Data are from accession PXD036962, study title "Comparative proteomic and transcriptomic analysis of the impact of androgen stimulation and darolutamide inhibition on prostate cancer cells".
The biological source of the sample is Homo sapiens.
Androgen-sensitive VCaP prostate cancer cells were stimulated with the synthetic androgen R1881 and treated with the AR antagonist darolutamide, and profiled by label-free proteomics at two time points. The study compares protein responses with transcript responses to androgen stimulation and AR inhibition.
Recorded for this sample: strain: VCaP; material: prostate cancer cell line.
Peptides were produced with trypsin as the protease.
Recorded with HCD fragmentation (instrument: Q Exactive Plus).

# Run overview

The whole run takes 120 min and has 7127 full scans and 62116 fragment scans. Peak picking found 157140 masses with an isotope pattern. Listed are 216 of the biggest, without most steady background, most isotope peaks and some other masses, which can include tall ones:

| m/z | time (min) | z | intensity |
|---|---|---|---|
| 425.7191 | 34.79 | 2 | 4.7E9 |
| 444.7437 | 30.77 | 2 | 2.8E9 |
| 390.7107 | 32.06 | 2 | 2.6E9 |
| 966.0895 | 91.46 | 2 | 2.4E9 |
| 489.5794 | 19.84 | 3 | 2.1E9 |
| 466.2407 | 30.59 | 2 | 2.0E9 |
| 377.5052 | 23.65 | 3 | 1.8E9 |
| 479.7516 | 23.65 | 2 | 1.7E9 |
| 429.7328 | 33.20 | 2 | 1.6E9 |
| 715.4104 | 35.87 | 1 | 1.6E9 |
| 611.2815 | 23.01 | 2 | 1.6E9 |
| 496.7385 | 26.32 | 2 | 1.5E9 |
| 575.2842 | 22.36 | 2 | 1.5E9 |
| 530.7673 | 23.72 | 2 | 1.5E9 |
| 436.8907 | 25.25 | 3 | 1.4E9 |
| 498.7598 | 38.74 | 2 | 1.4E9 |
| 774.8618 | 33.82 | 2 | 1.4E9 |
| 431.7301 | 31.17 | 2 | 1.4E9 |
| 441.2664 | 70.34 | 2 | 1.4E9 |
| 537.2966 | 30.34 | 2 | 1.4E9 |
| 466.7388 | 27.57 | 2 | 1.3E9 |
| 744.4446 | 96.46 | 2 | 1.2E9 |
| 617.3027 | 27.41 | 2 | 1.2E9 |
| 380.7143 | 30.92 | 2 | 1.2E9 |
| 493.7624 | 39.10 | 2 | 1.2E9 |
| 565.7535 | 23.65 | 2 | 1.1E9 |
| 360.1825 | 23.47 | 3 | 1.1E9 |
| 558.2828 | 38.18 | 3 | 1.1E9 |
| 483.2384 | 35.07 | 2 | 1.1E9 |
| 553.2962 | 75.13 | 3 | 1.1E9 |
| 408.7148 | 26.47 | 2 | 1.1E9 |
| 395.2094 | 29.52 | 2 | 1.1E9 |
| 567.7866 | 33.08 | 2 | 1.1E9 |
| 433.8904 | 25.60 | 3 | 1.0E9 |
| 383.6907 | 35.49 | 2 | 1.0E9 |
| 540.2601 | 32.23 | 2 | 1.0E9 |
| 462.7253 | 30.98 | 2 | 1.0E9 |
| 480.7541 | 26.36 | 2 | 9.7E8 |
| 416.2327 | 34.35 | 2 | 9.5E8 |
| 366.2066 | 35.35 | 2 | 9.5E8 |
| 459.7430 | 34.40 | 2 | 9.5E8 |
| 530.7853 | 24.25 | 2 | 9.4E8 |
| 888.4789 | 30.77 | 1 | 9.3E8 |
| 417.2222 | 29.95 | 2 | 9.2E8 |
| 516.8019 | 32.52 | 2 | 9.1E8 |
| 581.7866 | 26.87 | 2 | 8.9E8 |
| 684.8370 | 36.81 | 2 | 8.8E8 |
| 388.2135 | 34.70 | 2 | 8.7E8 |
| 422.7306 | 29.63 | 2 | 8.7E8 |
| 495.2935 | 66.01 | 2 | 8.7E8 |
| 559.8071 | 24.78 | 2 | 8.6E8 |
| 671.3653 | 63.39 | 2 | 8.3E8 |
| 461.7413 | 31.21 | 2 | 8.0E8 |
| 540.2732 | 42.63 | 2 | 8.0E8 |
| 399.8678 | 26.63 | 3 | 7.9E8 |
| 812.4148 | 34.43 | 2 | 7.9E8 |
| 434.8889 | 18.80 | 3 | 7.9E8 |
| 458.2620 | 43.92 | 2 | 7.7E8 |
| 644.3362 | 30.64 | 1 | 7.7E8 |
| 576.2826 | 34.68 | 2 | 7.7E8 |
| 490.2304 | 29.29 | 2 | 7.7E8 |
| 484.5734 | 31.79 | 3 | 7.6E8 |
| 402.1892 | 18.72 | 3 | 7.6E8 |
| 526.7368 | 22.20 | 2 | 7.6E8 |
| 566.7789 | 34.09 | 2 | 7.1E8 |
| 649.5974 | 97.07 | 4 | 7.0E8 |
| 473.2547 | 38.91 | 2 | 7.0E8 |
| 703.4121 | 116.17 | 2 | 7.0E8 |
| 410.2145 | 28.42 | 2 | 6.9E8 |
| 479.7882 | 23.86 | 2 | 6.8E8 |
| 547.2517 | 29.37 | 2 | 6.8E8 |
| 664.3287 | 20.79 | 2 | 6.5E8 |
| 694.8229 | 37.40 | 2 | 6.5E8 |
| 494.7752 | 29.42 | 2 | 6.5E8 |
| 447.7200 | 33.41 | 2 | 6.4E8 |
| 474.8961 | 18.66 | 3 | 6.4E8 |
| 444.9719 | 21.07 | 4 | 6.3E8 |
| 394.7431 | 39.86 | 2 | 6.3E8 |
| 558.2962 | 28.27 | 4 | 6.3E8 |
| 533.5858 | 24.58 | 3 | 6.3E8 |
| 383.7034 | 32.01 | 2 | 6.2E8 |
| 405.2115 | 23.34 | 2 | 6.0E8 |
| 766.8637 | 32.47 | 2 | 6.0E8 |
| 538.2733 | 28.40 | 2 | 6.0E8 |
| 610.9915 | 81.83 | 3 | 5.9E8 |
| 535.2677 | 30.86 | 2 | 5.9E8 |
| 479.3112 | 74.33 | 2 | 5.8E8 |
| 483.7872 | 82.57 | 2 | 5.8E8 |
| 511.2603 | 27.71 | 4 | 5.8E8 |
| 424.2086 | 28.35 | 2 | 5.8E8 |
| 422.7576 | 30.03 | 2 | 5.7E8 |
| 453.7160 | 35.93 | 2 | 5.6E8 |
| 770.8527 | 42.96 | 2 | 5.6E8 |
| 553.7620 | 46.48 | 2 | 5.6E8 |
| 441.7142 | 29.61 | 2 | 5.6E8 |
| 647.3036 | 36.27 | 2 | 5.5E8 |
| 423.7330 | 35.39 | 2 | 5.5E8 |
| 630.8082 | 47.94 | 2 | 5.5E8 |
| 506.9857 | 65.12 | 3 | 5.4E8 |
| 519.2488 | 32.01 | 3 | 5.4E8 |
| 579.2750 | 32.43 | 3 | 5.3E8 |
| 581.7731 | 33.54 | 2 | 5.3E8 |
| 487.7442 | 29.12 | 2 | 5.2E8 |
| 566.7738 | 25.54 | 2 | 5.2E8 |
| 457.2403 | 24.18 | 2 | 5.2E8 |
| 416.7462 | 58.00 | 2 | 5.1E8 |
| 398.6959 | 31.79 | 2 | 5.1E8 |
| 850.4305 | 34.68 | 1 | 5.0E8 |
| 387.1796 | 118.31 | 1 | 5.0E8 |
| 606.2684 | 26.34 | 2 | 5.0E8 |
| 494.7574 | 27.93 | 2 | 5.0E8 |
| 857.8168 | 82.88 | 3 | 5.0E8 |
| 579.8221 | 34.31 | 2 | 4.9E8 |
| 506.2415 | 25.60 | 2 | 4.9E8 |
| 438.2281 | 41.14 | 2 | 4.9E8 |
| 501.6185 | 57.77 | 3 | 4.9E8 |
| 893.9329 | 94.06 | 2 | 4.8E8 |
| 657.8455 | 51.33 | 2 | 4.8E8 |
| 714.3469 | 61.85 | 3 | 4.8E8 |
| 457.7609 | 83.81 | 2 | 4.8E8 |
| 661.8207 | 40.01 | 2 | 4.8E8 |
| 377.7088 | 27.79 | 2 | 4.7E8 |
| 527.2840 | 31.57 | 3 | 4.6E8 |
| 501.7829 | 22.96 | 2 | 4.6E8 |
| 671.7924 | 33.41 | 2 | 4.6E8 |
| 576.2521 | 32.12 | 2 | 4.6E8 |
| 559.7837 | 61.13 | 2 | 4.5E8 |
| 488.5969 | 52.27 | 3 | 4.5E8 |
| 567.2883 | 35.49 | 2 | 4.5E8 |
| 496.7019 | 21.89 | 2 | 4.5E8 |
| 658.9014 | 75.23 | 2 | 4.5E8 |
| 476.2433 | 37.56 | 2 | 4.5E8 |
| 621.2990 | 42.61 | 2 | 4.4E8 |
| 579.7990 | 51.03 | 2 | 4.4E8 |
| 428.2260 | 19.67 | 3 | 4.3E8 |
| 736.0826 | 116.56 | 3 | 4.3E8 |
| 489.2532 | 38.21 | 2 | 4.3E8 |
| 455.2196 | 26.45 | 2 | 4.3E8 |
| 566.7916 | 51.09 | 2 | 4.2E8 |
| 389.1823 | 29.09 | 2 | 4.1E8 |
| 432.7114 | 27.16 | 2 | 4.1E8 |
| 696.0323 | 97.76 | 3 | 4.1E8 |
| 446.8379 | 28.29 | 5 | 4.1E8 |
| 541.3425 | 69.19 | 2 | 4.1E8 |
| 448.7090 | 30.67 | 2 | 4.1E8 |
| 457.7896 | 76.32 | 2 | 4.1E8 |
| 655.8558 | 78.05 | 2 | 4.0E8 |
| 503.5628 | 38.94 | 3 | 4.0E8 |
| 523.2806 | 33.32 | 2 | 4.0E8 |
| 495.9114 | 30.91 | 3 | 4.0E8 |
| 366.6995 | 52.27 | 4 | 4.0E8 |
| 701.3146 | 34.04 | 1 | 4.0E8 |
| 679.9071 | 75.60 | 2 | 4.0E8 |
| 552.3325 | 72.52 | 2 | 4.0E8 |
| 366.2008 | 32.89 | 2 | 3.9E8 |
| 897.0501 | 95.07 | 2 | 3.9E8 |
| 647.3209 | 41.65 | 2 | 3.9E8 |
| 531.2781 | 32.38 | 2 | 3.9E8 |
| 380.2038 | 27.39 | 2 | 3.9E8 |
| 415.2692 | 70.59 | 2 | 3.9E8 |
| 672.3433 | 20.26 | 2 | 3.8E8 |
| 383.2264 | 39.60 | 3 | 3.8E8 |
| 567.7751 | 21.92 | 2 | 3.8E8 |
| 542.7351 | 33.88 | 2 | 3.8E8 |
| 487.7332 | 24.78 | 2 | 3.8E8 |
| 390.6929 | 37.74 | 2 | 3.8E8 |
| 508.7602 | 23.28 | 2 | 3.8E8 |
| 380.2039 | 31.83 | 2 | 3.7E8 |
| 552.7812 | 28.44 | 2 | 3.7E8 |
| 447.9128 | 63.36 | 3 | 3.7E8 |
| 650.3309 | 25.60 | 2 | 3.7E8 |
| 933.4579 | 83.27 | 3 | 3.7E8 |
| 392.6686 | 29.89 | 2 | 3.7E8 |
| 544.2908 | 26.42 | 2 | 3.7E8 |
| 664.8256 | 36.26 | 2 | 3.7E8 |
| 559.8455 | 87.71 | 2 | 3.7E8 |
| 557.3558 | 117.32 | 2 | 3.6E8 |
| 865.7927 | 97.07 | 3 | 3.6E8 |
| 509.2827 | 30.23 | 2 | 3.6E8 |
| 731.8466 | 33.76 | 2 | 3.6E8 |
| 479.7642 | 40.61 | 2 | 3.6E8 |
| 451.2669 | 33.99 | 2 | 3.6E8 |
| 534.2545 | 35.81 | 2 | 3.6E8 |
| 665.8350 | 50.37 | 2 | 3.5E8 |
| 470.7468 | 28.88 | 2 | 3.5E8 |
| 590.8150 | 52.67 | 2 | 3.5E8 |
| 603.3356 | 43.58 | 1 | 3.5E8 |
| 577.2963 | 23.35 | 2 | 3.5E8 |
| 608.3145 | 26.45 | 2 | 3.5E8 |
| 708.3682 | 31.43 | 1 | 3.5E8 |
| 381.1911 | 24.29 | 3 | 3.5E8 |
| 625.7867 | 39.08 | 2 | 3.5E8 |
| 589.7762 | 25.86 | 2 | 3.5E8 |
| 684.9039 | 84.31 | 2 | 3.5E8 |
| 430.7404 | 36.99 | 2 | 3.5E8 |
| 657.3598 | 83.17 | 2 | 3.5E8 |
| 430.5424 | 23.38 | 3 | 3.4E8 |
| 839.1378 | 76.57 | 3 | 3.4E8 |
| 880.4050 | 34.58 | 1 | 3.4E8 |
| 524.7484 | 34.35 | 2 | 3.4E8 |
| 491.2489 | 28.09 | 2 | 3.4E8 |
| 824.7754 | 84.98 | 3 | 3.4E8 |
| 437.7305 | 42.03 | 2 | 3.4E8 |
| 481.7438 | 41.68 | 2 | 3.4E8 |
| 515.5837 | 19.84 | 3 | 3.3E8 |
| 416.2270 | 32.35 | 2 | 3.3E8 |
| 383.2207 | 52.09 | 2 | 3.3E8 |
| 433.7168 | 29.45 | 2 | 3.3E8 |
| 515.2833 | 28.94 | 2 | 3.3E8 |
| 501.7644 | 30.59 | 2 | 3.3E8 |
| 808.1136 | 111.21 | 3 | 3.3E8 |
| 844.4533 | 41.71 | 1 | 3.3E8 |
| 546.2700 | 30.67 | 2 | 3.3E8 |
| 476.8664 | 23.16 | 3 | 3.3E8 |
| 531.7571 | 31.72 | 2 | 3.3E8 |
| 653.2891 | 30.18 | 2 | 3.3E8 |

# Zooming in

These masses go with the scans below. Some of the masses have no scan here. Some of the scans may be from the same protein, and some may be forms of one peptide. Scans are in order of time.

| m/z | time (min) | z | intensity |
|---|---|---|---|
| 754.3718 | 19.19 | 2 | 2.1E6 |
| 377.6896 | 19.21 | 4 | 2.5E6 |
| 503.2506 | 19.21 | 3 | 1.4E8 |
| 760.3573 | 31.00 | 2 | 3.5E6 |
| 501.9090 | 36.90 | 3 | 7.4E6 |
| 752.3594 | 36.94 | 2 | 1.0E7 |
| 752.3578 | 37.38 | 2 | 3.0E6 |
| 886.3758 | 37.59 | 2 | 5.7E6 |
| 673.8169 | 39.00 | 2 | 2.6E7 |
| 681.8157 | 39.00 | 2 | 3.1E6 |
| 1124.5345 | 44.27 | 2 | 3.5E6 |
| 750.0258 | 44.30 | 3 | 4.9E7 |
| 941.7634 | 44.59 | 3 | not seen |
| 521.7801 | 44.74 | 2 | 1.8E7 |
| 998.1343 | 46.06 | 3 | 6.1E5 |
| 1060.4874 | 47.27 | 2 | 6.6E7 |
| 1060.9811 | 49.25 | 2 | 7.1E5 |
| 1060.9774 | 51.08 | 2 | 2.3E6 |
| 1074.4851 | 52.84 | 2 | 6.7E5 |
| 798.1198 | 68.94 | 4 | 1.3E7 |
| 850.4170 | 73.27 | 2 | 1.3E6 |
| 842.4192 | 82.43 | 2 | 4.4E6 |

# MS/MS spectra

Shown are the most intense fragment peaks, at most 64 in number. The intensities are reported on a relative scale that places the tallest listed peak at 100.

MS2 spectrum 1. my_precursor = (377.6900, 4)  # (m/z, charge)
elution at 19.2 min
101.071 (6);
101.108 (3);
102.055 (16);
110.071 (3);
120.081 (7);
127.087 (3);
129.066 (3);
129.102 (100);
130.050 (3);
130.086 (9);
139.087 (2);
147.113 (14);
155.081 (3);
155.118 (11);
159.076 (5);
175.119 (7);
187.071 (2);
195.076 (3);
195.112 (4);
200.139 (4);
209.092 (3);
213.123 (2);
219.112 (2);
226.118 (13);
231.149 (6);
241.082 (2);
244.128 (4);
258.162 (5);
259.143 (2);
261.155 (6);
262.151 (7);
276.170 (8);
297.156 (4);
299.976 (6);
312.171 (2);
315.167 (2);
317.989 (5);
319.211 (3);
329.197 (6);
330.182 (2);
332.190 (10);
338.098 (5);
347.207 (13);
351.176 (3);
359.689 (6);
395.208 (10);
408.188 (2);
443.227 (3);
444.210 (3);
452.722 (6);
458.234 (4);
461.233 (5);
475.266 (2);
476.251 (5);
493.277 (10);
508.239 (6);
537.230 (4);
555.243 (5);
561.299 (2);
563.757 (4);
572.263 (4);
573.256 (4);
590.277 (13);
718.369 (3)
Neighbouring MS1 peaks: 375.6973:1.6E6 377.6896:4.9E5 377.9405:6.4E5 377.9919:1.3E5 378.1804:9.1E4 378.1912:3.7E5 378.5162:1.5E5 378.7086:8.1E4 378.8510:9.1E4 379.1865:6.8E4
Proposed peptide: KFAEQDAKEEANK (prob. 99%)
Fragment annotation:
101.07: Q immonium
101.11: a1
102.06: E immonium
120.08: F immonium
129.10: y1-H2O
130.09: y1-NH3
147.11: y1
244.13: y2-NH3
258.16: b2-H2O
259.14: b2-NH3
261.16: y2
276.17: b2
315.17: y3-NH3
319.21: a3
329.20: b3-H2O
330.18: b3-NH3
332.19: y3
347.21: b3
351.18: y6-NH3^2
359.69: y6^2
395.21: y7^2
443.23: y4-H2O
444.21: y4-NH3
452.72: y8^2
461.23: y4
476.25: b4
508.24: y9-NH3^2
572.26: y5-H2O
573.26: y5-NH3
590.28: y5
718.37: y6

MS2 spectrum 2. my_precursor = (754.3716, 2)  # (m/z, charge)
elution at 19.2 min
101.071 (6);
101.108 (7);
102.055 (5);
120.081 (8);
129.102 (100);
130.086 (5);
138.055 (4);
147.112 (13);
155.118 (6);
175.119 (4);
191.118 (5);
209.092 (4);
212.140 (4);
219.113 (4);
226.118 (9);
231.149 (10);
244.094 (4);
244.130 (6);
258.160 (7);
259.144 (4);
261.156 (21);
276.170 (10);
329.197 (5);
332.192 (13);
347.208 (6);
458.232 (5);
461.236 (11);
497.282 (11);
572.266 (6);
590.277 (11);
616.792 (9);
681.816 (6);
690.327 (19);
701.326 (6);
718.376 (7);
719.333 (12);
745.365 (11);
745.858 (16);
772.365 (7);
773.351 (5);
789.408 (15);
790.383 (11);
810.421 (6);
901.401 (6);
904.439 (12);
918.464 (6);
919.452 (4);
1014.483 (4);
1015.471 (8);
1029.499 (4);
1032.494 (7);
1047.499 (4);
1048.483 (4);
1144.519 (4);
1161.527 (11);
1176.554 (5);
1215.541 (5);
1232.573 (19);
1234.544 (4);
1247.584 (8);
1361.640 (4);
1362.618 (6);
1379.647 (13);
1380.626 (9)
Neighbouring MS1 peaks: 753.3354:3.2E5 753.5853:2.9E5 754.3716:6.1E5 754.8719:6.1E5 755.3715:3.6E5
The same neutral mass as scan 1, in a different charge state and at about the same time. Recurring here: scan 1's b2, b3, y1, y2, y3, y4, y5 and y6.
Proposed peptide: KFAEQDAKEEANK (prob. 99%)
Fragment annotation:
101.07: Q immonium
101.11: a1
102.06: E immonium
120.08: F immonium
129.10: y1-H2O
130.09: y1-NH3
147.11: y1
191.12: internal FA-CO
219.11: internal FA
244.09: internal QD
244.13: y2-NH3
258.16: b2-H2O
259.14: b2-NH3
261.16: y2
276.17: b2
329.20: b3-H2O
332.19: y3
347.21: b3
458.23: b4-H2O
461.24: y4
572.27: y5-H2O
590.28: y5
616.79: y11^2
681.82: y12-NH3^2
690.33: y12^2
701.33: b6-H2O
718.38: y6
719.33: b6
745.37: precursor-H2O^2
745.86: precursor-NH3^2
772.37: b7-H2O
773.35: b7-NH3
789.41: y7
790.38: b7
904.44: y8
918.46: b8
1014.48: y9-H2O
1015.47: y9-NH3
1029.50: b9-H2O
1032.49: y9
1047.50: b9
1144.52: y10-NH3
1161.53: y10
1176.55: b10
1215.54: y11-NH3
1232.57: y11
1247.58: b11
1361.64: b12
1362.62: y12-NH3
1379.65: y12

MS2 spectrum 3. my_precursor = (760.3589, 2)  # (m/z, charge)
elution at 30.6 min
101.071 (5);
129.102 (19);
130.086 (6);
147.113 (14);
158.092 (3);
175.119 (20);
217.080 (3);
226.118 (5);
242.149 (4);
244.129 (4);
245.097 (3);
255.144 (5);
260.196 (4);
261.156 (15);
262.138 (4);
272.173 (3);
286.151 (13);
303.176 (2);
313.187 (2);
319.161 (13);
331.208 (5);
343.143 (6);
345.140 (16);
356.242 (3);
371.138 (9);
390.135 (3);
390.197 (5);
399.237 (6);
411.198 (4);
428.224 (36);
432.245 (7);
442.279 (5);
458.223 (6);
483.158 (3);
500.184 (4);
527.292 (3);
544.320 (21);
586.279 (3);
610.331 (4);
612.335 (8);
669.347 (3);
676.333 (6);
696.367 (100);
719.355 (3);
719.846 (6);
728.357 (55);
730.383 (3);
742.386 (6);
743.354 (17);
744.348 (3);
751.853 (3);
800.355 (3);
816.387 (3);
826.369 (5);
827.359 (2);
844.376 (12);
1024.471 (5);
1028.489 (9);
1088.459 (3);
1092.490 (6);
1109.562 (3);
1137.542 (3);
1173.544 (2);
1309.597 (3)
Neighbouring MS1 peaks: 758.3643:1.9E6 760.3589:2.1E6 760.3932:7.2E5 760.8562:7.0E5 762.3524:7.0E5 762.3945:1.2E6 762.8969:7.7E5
Proposed peptide: RVGN[+0.9840]GEETPM[+15.9949]IGDK (prob. 90%)
Fragment annotation:
129.10: y1-H2O
130.09: y1-NH3
147.11: y1
244.13: y2-H2O
262.14: y2
319.16: y3
411.20: b4-NH3
428.22: b4
432.25: y4
612.34: y6-CH4SO
676.33: y6
728.36: precursor-CH4SO^2
816.39: a8
826.37: b8-H2O
827.36: b8-NH3
844.38: b8
1024.47: b10-CH4SO
1028.49: y10-CH4SO
1088.46: b10
1092.49: y10
1309.60: b13-CH4SO

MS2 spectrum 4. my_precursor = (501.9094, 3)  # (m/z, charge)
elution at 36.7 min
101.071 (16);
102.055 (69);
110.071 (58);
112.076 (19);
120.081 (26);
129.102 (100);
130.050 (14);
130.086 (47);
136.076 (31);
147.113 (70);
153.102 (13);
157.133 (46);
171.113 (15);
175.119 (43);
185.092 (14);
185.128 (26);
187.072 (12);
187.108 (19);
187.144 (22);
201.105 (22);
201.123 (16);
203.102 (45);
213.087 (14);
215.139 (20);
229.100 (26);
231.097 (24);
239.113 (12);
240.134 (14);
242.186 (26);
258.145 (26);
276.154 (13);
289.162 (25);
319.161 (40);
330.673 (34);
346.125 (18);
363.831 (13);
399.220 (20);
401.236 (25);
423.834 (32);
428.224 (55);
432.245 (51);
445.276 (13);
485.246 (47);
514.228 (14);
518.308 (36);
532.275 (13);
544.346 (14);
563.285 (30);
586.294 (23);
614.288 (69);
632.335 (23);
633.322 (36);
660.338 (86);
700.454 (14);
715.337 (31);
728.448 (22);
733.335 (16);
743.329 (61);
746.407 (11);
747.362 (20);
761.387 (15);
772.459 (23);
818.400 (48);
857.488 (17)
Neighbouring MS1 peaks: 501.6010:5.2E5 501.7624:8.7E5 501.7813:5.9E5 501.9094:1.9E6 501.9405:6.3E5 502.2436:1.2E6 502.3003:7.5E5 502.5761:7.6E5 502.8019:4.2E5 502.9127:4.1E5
Compared with scan 3, the neutral mass is about 16.00 Da lighter. Recurring here: scan 3's b4, y1, y3 and y4. Moved by the same mass: scan 3's y6 to 660.34.
Proposed peptide: RVGN[+0.9840]GEETPMIGDK (prob. 90%)
Fragment annotation:
102.06: E immonium
120.08: b2-NH3^2
129.10: y1-H2O
130.09: y1-NH3
147.11: y1
319.16: y3
330.67: y6^2
428.22: b4
432.25: y4
485.25: b5
563.29: y5
586.29: a6
614.29: b6
660.34: y6
715.34: a7
743.33: b7
761.39: y7

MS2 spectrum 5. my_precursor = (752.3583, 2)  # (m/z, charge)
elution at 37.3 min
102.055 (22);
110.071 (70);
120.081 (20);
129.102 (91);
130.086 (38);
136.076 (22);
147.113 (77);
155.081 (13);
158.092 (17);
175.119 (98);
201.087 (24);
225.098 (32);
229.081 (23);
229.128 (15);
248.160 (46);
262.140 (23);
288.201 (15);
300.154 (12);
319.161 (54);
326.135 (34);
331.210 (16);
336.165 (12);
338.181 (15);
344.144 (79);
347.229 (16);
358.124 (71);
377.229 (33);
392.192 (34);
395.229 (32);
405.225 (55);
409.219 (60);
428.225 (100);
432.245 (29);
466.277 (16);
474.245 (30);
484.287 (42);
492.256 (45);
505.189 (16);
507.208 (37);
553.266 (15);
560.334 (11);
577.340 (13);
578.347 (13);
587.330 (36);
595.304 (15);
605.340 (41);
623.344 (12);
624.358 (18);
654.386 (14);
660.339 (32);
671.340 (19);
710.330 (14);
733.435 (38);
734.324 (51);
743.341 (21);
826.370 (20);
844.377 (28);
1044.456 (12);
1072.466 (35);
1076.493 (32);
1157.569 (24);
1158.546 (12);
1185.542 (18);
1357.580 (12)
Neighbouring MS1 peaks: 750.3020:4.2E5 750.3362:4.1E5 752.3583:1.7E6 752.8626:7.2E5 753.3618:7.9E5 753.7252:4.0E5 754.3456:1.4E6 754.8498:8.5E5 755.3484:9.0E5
The same neutral mass as scan 4, in a different charge state. Shared peaks include scan 4's b4, y1, y3, y4 and y6.
Proposed peptide: RVGN[+0.9840]GEETPMIGDK (prob. 90%)
Fragment annotation:
102.06: E immonium
129.10: y1-H2O
130.09: y1-NH3
147.11: y1
262.14: y2
319.16: y3
428.23: b4
432.25: y4
660.34: y6
826.37: b8-H2O
844.38: b8
1072.47: b10
1076.49: y10

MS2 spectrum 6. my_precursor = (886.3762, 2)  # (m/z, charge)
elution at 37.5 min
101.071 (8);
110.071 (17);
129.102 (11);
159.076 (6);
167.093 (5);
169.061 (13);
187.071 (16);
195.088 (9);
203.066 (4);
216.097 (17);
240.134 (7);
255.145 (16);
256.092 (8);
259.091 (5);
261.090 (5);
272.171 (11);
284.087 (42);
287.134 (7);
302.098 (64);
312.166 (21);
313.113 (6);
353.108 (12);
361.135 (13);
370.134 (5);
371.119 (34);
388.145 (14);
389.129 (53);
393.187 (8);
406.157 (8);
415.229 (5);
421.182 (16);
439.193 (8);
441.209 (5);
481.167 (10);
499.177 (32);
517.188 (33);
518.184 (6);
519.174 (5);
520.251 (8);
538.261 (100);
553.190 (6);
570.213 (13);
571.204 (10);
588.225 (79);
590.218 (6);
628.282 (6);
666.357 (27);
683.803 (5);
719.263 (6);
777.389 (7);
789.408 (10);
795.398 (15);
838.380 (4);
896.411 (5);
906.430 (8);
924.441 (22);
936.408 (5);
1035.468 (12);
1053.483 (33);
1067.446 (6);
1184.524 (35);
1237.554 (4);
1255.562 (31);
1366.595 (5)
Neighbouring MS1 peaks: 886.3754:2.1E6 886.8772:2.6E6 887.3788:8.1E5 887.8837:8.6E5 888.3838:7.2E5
Proposed peptide: [+27.9949]-GTDSQAMEEEKPEGHV (prob. 90%)
Fragment annotation:
101.07: Q immonium
110.07: H immonium
159.08: a2
167.09: internal GH-CO
169.06: b2-H2O
187.07: b2
195.09: internal GH
203.07: internal DS
216.10: internal SQ
255.15: y2
259.09: internal EE
261.09: internal ME
284.09: b3-H2O
287.13: internal SQA
302.10: b3
312.17: y3
361.14: a4
371.12: b4-H2O
389.13: b4
421.18: internal PEGH
441.21: y4
499.18: b5-H2O
517.19: b5
519.17: internal MEEE
520.25: y5-H2O
538.26: y5
570.21: b6-H2O
571.20: b6-NH3
588.23: b6
628.28: y11^2
666.36: y6
683.80: y12-NH3^2
719.26: b7
777.39: y7-H2O
795.40: y7
906.43: y8-H2O
924.44: y8
1035.47: y9-H2O
1053.48: y9
1184.52: y10
1237.55: y11-H2O
1255.56: y11
1366.60: y12-NH3

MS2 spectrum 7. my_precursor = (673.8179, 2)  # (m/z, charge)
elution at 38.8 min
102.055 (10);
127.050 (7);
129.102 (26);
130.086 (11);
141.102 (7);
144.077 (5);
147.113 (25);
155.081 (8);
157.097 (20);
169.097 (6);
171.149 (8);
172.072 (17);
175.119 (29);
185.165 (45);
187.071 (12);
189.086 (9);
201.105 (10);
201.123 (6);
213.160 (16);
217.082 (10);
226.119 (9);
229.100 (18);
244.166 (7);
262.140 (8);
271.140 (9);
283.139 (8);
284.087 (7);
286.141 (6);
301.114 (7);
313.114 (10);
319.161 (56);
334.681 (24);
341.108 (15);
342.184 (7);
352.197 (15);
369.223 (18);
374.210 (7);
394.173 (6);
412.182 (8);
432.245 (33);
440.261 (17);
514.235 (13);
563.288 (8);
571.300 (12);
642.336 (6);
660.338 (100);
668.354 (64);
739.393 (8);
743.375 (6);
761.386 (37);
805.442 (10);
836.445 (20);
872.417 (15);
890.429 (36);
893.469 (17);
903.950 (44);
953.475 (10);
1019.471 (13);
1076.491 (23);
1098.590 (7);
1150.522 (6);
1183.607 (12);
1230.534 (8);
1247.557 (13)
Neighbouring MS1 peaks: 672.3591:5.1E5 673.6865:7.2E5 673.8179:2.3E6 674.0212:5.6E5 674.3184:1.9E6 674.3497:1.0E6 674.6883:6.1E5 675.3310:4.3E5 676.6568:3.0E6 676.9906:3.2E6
Relative to scan 5, the neutral mass is about 157.08 Da lighter. Shared peaks include that scan's y1, y2, y3, y4, y6 and y10. Moved by the same mass: that scan's b4 to 271.14 (b3 here).
Proposed peptide: VGNGEETPMIGDK (prob. 99%)
Fragment annotation:
102.06: E immonium
129.10: a2
130.09: y1-NH3
144.08: internal GN-CO
147.11: y1
157.10: b2
172.07: internal GN
187.07: internal GE
201.11: internal PM-CO
229.10: internal PM
262.14: y2
271.14: b3
286.14: internal IGD
301.11: internal NGE
319.16: y3
342.18: internal PMI
432.25: y4
514.24: internal PMIGD
563.29: y5
660.34: y6
743.38: y7-H2O
761.39: y7
872.42: y8-H2O
890.43: y8
1019.47: y9
1076.49: y10
1230.53: y12-NH3
1247.56: y12

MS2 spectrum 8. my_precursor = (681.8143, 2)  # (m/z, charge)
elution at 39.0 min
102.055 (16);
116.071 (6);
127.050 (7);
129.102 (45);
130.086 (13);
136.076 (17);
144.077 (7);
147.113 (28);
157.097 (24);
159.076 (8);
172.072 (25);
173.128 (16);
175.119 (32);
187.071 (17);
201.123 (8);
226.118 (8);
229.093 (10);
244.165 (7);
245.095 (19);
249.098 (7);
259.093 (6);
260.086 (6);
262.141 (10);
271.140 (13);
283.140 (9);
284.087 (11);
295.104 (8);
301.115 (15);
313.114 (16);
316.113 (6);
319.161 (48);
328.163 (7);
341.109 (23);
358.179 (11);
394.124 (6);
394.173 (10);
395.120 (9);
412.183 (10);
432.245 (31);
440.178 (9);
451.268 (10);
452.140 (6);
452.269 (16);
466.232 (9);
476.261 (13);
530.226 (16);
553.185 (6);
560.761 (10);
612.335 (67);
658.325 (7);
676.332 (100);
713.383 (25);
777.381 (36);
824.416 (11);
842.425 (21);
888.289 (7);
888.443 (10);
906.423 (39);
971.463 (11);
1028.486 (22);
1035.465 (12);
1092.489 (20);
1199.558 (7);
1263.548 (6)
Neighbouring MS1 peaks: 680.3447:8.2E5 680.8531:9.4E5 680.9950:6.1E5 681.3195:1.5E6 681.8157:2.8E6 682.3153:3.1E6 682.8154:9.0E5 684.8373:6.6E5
Compared with scan 7, this peptide measures about 15.99 Da heavier. Recurring here: that scan's b2, b3, y1, y2, y3 and y4. Shifted by that mass: scan 7's y6 to 676.33, y7 to 777.38, y8 to 906.42, y9 to 1035.47, y10 to 1092.49.
Proposed peptide: VGNGEETPM[+15.9949]IGDK (prob. 99%)
Fragment annotation:
102.06: E immonium
129.10: a2
130.09: y1-NH3
144.08: internal GN-CO
147.11: y1
157.10: b2
159.08: internal GE-CO
172.07: internal GN
187.07: internal GE
229.09: internal GNG
245.10: internal PM[+15.9949]
259.09: internal EE
262.14: y2
271.14: b3
301.12: internal NGE
316.11: internal GEE
319.16: y3
328.16: b4
358.18: internal PM[+15.9949]I
432.25: y4
440.18: b5-NH3
530.23: internal PM[+15.9949]IGD
612.34: y6-CH4SO
658.33: y6-H2O
676.33: y6
713.38: y7-CH4SO
777.38: y7
842.43: y8-CH4SO
906.42: y8
971.46: y9-CH4SO
1028.49: y10-CH4SO
1035.47: y9
1092.49: y10
1199.56: y12-CH4SO
1263.55: y12

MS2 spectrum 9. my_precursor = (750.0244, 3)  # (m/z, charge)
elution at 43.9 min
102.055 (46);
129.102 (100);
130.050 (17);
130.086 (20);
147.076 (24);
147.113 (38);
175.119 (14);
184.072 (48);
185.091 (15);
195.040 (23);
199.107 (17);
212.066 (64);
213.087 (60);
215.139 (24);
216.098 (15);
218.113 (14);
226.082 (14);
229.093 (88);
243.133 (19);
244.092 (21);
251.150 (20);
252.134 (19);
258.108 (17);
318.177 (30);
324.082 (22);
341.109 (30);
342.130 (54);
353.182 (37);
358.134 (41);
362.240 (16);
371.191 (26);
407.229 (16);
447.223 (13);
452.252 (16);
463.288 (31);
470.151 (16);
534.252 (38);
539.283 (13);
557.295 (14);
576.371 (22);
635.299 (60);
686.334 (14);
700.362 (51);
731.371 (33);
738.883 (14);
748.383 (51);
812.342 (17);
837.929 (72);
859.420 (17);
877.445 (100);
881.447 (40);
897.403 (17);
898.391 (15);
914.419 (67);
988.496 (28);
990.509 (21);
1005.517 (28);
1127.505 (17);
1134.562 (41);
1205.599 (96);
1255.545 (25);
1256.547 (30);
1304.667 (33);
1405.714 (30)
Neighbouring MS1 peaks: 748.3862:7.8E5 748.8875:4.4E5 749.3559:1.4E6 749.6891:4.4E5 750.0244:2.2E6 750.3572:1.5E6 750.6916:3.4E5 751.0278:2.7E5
Proposed peptide: NNEESPTATVAEQGEDITSKK (prob. 99%)
Fragment annotation:
102.06: E immonium
129.10: y1-H2O
130.09: y1-NH3
147.11: y1
185.09: internal SP
199.11: internal PT
212.07: b2-NH3
215.14: internal IT
216.10: internal NE-CO
226.08: internal NE-H2O
229.09: b2
244.09: internal NE
258.11: internal EQ
341.11: b3-NH3
358.13: b3
362.24: y3
371.19: internal PTAT
463.29: y4
470.15: b4-NH3
576.37: y5
738.88: y14^2
837.93: y16^2
881.45: y17^2
988.50: y9-NH3
1005.52: y9
1134.56: y10
1205.60: y11
1304.67: y12
1405.71: y13

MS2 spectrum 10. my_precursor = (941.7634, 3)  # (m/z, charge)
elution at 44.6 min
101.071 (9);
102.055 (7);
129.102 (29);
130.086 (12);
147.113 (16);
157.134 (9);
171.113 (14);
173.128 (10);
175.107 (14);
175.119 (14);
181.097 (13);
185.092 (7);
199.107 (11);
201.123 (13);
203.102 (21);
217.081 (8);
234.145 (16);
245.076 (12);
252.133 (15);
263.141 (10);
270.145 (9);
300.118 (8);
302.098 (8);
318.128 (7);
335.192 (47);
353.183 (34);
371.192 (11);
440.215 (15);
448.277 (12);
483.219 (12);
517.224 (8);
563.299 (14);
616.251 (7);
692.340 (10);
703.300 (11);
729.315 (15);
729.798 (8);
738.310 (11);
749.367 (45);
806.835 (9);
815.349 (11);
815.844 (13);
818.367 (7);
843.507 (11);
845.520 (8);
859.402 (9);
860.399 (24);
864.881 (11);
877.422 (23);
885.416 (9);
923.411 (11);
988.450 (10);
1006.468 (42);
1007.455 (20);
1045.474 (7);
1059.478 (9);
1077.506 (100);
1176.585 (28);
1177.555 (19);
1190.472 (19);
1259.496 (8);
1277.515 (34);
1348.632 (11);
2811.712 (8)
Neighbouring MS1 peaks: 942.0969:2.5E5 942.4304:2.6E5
Proposed peptide: TTDEGAKN[+0.9840]NEESPTATVAEQGEDITSK (prob. 50%) or TTDEGAKNN[+0.9840]EESPTATVAEQGEDITSK (prob. 40%)
The doubt is over which residue is modified.
Fragment annotation (top candidate):
101.07: Q immonium
102.06: E immonium
129.10: y1-H2O
130.09: y1-NH3
147.11: y1
171.11: internal VA
173.13: internal TV-CO
175.11: a2
181.10: internal PT-H2O
185.09: b2-H2O
199.11: internal PT
201.12: internal TV
203.10: b2
217.08: internal TD
234.15: y2
245.08: internal DE
252.13: internal PTA-H2O
270.15: internal PTA
300.12: b3-H2O
302.10: internal DEG
318.13: b3
335.19: y3
371.19: internal PTAT
448.28: y4
563.30: y5
692.34: y6
729.80: b14-NH3^2
738.31: b14^2
749.37: y7
815.35: b16-H2O^2
815.84: b16-NH3^2
860.40: y8-NH3
864.88: b17-H2O^2
877.42: y8
988.45: y9-H2O
1006.47: y9
1077.51: y10
1176.59: y11
1190.47: b11
1259.50: b12-H2O
1277.52: b12

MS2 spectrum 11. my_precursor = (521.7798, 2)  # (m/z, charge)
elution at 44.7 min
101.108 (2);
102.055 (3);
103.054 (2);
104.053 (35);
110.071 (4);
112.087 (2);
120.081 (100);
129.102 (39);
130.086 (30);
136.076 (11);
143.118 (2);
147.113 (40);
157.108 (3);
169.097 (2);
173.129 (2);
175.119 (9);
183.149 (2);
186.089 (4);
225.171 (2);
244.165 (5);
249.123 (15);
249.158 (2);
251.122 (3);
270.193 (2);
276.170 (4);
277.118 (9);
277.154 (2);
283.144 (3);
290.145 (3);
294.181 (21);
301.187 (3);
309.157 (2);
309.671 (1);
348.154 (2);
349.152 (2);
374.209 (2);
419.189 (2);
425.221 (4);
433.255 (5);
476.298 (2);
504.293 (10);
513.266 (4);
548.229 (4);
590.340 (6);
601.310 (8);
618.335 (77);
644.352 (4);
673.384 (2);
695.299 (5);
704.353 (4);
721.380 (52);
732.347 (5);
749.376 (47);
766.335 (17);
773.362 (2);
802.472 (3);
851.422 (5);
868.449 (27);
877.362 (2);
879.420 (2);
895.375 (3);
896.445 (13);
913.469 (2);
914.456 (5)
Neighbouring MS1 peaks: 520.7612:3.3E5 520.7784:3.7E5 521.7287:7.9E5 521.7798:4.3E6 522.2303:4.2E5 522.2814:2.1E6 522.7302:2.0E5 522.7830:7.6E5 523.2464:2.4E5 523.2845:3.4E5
Proposed peptide: RIYANMFK (prob. 99%)
Fragment annotation:
101.11: K immonium
104.05: M immonium
112.09: R-NH3 immonium
120.08: F immonium
129.10: y1-H2O
130.09: y1-NH3
136.08: Y immonium
147.11: y1
270.19: b2
276.17: y2-H2O
277.15: y2-NH3
294.18: y2
309.67: b5^2
349.15: internal YAN
425.22: y3
433.26: b3
476.30: a4
504.29: b4
513.27: precursor-NH3^2
590.34: a5
601.31: b5-NH3
618.34: b5
721.38: a6
732.35: b6-NH3
749.38: b6
773.36: y6
868.45: a7
879.42: b7-NH3
896.45: b7
Likely interfering peptide: FEAFEEDR (2+), giving y1 175.12, b2 277.12, y2 290.15, b3 348.15, y3 419.19, y4 548.23, y5 695.30, y6 766.34, y7 895.38

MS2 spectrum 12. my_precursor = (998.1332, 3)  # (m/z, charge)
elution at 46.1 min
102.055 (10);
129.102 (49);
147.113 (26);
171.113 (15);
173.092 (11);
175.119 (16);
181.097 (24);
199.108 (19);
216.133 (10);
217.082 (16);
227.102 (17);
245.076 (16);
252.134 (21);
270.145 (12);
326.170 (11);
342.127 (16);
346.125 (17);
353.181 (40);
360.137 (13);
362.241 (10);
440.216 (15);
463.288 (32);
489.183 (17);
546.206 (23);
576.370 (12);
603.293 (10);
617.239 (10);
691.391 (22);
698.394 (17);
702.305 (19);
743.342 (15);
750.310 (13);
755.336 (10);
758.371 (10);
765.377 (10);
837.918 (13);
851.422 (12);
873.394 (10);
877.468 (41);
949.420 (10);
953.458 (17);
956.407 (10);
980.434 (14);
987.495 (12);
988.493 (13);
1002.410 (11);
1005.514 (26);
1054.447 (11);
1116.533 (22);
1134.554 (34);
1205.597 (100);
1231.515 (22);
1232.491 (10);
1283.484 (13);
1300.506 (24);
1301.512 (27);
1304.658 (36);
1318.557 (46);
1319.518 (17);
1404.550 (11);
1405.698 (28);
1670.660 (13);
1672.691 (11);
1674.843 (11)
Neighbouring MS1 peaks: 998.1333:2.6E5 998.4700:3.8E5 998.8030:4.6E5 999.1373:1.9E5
Compared with scan 9, the neutral mass is about 744.33 Da heavier. Recurring here: that scan's y4, y5, y9, y10, y11, y12, y13 and y16^2.
Proposed peptide: [+42.0106]-TTDEGAKNNEESPTATVAEQGEDITSKK (prob. 99%)
Fragment annotation:
102.06: E immonium
129.10: y1-H2O
147.11: y1
171.11: internal VA
173.09: internal TA
181.10: internal PT-H2O
199.11: internal PT
216.13: internal SK
217.08: internal TD
227.10: b2-H2O
245.08: internal DE
252.13: internal PTA-H2O
270.15: internal PTA
342.13: b3-H2O
346.13: internal TDE
360.14: b3
362.24: y3
463.29: y4
489.18: b4
546.21: b5
576.37: y5
603.29: y11^2
617.24: b6
691.39: y6
750.31: b14-NH3^2
837.92: y16^2
877.47: y8
956.41: b9-NH3
987.50: y9-H2O
988.49: y9-NH3
1005.51: y9
1116.53: y10-H2O
1134.55: y10
1205.60: y11
1231.52: b11
1300.51: b12-H2O
1301.51: b12-NH3
1304.66: y12
1318.56: b12
1405.70: y13
1674.84: y16

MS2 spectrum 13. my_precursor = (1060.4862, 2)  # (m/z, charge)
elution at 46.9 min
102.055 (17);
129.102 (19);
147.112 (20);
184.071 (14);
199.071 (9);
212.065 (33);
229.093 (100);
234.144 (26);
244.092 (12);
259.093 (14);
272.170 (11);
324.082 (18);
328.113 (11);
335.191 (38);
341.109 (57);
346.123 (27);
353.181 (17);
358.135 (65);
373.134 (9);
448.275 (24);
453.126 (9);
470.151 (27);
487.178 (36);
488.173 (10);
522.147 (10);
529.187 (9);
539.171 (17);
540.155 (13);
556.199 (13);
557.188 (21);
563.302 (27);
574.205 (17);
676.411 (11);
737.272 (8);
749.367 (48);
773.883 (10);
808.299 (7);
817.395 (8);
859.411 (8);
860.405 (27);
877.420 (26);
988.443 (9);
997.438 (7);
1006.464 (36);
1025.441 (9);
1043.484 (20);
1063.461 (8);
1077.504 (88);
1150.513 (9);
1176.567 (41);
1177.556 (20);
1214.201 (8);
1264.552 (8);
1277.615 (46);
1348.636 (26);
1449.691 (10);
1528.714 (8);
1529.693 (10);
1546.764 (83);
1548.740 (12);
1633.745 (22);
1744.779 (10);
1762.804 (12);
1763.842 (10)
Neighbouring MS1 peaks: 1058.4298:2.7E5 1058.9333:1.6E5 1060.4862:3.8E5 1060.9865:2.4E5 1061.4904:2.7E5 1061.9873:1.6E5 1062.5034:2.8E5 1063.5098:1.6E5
Compared with scan 9, this peptide measures about 128.09 Da lighter. The peaks in common include scan 9's b2, b3 and y1. Shifted by that mass: that scan's y3 to 234.14 (y2 here), y4 to 335.19 (y3 here), y5 to 448.28 (y4 here), y9 to 877.42 (y8 here), y10 to 1006.46 (y9 here).
Proposed peptide: NNEESPTATVAEQGEDITSK (prob. 99%)
Fragment annotation:
102.06: E immonium
129.10: y1-H2O
147.11: y1
212.07: b2-NH3
229.09: b2
234.14: y2
244.09: internal NE
259.09: internal EE
328.11: internal EES-H2O
335.19: y3
341.11: b3-NH3
346.12: internal EES
358.14: b3
373.13: internal NEE
448.28: y4
470.15: b4-NH3
487.18: b4
556.20: b5-H2O
557.19: b5-NH3
563.30: y5
574.21: b5
749.37: y7
773.88: y15^2
817.40: y16^2
859.41: y8-H2O
860.41: y8-NH3
877.42: y8
988.44: y9-H2O
1006.46: y9
1025.44: b10-H2O
1077.50: y10
1176.57: y11
1277.62: y12
1348.64: y13
1449.69: y14
1546.76: y15
1762.80: y17

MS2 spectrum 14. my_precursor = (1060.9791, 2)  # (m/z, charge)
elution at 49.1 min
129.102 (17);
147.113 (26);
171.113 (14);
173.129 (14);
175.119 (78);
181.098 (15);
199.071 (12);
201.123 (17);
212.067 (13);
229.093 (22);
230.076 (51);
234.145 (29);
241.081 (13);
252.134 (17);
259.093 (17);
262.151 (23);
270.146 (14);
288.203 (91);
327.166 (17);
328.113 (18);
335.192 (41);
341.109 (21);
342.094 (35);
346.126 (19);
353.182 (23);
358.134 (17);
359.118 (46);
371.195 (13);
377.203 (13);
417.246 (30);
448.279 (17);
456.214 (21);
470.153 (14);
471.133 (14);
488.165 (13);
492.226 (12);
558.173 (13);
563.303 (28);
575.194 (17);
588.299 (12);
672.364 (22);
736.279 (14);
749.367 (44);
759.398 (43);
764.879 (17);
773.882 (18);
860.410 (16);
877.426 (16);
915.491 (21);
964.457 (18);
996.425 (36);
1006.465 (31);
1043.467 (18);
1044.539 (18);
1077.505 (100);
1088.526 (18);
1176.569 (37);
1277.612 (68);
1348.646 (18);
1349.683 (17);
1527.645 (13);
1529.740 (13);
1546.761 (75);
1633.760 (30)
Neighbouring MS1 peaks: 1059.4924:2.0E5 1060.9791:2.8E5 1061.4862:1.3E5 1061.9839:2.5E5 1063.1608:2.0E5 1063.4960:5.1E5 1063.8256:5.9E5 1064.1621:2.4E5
Against scan 13, this peptide measures about 0.99 Da heavier. The peaks in common include that scan's y8, y9, y10, y11, y12, y13, y15 and y15^2. Moved by the same mass: that scan's b2 to 230.08, b3 to 359.12, b4 to 488.17, b5 to 575.19.
Proposed peptide: NN[+0.9840]EESPTATVAEQGEDITSK (prob. 85%) or N[+0.9840]NEESPTATVAEQGEDITSK (prob. 10%)
The doubt is over which residue is modified.
Fragment annotation (top candidate):
129.10: y1-H2O
147.11: y1
171.11: internal VA
173.13: internal TV-CO
201.12: internal TV
212.07: b2-H2O
230.08: b2
234.15: y2
241.08: internal EE-H2O
252.13: internal PTA-H2O
259.09: internal EE
270.15: internal PTA
328.11: internal EES-H2O
335.19: y3
341.11: b3-H2O
342.09: b3-NH3
346.13: internal EES
359.12: b3
371.20: internal PTAT
448.28: y4
470.15: b4-H2O
471.13: b4-NH3
488.17: b4
558.17: b5-NH3
563.30: y5
575.19: b5
749.37: y7
764.88: y15-H2O^2
773.88: y15^2
860.41: y8-NH3
877.43: y8
1006.47: y9
1077.51: y10
1176.57: y11
1277.61: y12
1348.65: y13
1529.74: y15-NH3
1546.76: y15

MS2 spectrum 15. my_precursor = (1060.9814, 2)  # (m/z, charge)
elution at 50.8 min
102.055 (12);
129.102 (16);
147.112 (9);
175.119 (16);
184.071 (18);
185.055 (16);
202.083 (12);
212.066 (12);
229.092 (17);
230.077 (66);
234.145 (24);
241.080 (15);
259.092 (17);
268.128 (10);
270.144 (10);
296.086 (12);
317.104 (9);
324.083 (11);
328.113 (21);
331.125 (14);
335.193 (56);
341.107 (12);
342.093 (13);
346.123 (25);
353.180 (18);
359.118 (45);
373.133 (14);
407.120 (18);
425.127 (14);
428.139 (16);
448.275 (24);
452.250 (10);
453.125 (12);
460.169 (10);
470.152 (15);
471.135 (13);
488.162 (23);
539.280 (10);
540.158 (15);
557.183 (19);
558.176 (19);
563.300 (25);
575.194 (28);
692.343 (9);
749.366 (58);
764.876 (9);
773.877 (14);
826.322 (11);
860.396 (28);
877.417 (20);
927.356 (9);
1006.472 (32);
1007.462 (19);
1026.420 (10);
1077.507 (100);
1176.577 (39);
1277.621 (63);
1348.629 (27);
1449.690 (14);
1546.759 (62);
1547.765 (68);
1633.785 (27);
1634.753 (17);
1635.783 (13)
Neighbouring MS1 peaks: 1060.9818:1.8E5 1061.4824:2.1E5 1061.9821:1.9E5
The same precursor as scan 14, but 2 min later. Shared peaks include that scan's y7, y8, y9, y10, y11, y12, y15 and y15^2.
Proposed peptide: NN[+0.9840]EESPTATVAEQGEDITSK (prob. 70%) or N[+0.9840]NEESPTATVAEQGEDITSK (prob. 25%)
The doubt is over which residue is modified.
Fragment annotation (top candidate):
102.06: E immonium
129.10: y1-H2O
147.11: y1
202.08: a2
212.07: b2-H2O
230.08: b2
234.15: y2
241.08: internal EE-H2O
259.09: internal EE
270.14: internal PTA
328.11: internal EES-H2O
331.13: a3
335.19: y3
341.11: b3-H2O
342.09: b3-NH3
346.12: internal EES
359.12: b3
448.28: y4
460.17: a4
470.15: b4-H2O
471.14: b4-NH3
488.16: b4
557.18: b5-H2O
563.30: y5
575.19: b5
692.34: y6
749.37: y7
764.88: y15-H2O^2
773.88: y15^2
826.32: b8-H2O
860.40: y8-NH3
877.42: y8
927.36: b9-H2O
1006.47: y9
1026.42: b10-H2O
1077.51: y10
1176.58: y11
1277.62: y12
1449.69: y14
1546.76: y15
1547.77: y15+i
1633.79: y16

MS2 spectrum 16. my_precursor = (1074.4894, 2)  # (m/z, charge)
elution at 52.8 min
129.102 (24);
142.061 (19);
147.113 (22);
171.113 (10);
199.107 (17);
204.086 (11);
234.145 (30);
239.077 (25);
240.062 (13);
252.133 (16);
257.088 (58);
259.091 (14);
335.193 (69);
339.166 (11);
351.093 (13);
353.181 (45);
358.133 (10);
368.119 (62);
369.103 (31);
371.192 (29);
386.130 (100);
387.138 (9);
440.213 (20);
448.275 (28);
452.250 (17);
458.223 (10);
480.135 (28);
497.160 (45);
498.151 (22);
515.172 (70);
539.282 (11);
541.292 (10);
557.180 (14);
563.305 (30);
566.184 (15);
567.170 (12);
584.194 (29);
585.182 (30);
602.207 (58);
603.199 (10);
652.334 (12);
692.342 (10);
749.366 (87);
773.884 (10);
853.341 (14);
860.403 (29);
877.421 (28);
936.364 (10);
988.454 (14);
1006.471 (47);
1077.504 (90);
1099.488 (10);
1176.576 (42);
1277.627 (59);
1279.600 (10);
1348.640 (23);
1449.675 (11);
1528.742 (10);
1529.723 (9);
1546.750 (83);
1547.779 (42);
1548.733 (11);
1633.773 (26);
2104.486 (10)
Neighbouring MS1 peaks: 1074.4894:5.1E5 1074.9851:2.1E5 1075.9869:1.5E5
Proposed peptide: no reliable match

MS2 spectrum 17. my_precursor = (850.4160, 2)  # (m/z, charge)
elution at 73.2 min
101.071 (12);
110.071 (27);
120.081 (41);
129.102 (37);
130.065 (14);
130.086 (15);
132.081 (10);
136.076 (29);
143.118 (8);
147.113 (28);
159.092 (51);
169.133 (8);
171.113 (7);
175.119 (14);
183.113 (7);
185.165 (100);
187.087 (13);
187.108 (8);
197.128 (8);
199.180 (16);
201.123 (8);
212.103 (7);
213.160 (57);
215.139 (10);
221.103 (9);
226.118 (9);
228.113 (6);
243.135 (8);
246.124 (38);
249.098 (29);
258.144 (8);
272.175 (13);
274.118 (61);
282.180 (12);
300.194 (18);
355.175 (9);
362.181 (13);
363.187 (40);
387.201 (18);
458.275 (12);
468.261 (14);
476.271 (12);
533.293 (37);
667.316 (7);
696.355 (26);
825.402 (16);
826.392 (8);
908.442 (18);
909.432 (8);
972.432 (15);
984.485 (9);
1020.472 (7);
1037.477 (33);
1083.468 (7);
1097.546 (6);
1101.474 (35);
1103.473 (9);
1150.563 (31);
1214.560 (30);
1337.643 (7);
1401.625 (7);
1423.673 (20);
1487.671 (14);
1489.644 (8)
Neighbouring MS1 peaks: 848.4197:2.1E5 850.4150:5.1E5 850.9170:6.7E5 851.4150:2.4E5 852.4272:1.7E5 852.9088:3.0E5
Proposed peptide: IVSWLEM[+15.9949]EYGLSEK (prob. 99%)
Fragment annotation:
129.10: y1-H2O
130.09: y1-NH3
136.08: Y immonium
143.12: internal GL-CO
147.11: y1
159.09: W immonium
171.11: internal GL
183.11: internal LS-H2O
185.17: a2
187.11: internal VS
201.12: internal LS
213.16: b2
215.14: internal LE-CO
243.14: internal LE
246.12: internal SW-CO
258.14: y2-H2O
274.12: internal SW
282.18: b3-H2O
300.19: b3
363.19: y3
387.20: internal SWL
468.26: b4-H2O
476.27: y4
533.29: y5
696.36: y6
825.40: y7
972.43: y8
1037.48: y9-CH4SO
1083.47: y9-H2O
1101.47: y9
1150.56: y10-CH4SO
1214.56: y10
1337.64: b11
1423.67: y12-CH4SO
1487.67: y12

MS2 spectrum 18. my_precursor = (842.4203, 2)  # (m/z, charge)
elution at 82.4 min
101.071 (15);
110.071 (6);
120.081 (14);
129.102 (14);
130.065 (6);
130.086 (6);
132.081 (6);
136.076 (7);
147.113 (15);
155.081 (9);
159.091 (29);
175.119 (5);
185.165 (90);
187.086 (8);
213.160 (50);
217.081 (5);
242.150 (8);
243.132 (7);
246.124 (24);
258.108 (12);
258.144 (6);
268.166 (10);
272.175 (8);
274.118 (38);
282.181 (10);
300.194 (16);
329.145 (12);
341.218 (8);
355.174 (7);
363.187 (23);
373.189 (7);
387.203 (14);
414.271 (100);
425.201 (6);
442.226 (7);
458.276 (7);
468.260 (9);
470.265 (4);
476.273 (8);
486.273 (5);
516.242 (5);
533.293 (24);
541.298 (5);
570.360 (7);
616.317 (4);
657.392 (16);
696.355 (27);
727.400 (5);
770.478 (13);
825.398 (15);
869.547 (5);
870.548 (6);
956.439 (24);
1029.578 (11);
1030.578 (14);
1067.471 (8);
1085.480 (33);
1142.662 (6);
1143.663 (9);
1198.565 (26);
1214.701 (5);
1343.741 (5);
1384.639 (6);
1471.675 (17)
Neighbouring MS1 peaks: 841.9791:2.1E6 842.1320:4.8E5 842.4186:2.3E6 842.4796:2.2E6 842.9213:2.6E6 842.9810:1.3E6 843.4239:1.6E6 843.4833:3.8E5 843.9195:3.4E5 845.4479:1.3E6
Against scan 17, the neutral mass is about 15.99 Da lighter. Recurring here: scan 17's b2, b3, y1, y3, y4, y5, y6 and y7. Moved by the same mass: that scan's y8 to 956.44, y9 to 1085.48, y10 to 1198.57, y12 to 1471.68.
Proposed peptide: IVSWLEMEYGLSEK (prob. 99%)
Fragment annotation:
129.10: y1-H2O
130.09: y1-NH3
136.08: Y immonium
147.11: y1
159.09: W immonium
185.17: a2
213.16: b2
217.08: internal SE
243.13: internal LE
246.12: internal SW-CO
258.14: y2-H2O
274.12: internal SW
282.18: b3-H2O
300.19: b3
355.17: internal VSW-H2O
363.19: y3
373.19: internal VSW
387.20: internal SWL
458.28: a4
468.26: b4-H2O
476.27: y4
486.27: b4
516.24: internal SWLE
533.29: y5
696.36: y6
825.40: y7
956.44: y8
1067.47: y9-H2O
1085.48: y9
1198.57: y10
1384.64: y11
1471.68: y12
Likely interfering peptide: VLQEALC[+57.0215]VISGVPGLK (2+), giving b3 341.22, y4 414.27, b5 541.30, y6 570.36, y7 657.39, y8 770.48, y9 869.55, y10 1029.58, y11 1142.66

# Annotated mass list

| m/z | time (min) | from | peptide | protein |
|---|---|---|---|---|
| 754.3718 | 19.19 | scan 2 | KFAEQDAKEEANK | FKBP5 |
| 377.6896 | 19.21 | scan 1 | KFAEQDAKEEANK | FKBP5 |
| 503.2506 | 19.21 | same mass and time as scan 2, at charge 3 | KFAEQDAKEEANK | FKBP5 |
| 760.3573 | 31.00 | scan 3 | RVGN[+0.9840]GEETPM[+15.9949]IGDK | FKBP5 |
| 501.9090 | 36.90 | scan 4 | RVGN[+0.9840]GEETPMIGDK | FKBP5 |
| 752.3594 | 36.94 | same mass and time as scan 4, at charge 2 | RVGN[+0.9840]GEETPMIGDK | FKBP5 |
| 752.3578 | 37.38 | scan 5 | RVGN[+0.9840]GEETPMIGDK | FKBP5 |
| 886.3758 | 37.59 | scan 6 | [+27.9949]-GTDSQAMEEEKPEGHV | FKBP5 |
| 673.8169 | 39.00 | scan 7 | VGNGEETPMIGDK | FKBP5 |
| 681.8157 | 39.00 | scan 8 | VGNGEETPM[+15.9949]IGDK | FKBP5 |
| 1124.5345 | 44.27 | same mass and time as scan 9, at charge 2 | NNEESPTATVAEQGEDITSKK | FKBP5 |
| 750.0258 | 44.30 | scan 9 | NNEESPTATVAEQGEDITSKK | FKBP5 |
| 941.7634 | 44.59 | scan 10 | TTDEGAKN[+0.9840]NEESPTATVAEQGEDITSK (site uncertain) | FKBP5 |
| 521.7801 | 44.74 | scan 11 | RIYANMFK | FKBP5 |
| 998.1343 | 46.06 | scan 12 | [+42.0106]-TTDEGAKNNEESPTATVAEQGEDITSKK | FKBP5 |
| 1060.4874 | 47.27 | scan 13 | NNEESPTATVAEQGEDITSK | FKBP5 |
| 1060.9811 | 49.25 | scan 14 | NN[+0.9840]EESPTATVAEQGEDITSK (site uncertain) | FKBP5 |
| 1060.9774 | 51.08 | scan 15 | NN[+0.9840]EESPTATVAEQGEDITSK (site uncertain) | FKBP5 |
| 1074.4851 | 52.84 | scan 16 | unknown | - |
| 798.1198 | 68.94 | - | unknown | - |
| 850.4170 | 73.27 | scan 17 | IVSWLEM[+15.9949]EYGLSEK | FKBP5 |
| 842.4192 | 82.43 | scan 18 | IVSWLEMEYGLSEK | FKBP5 |

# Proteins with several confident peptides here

- Scans 1, 2, 3, 4, 5, 6, 7, 8, 9, 10, 11, 12, 13, 14, 15, 17 and 18: 10 peptides of Peptidyl-prolyl cis-trans isomerase FKBP5 (FKBP5, Q13451). These scans cover residues 2-29, 39-52, 294-307, 407-427 and 442-457 of its 457 residues.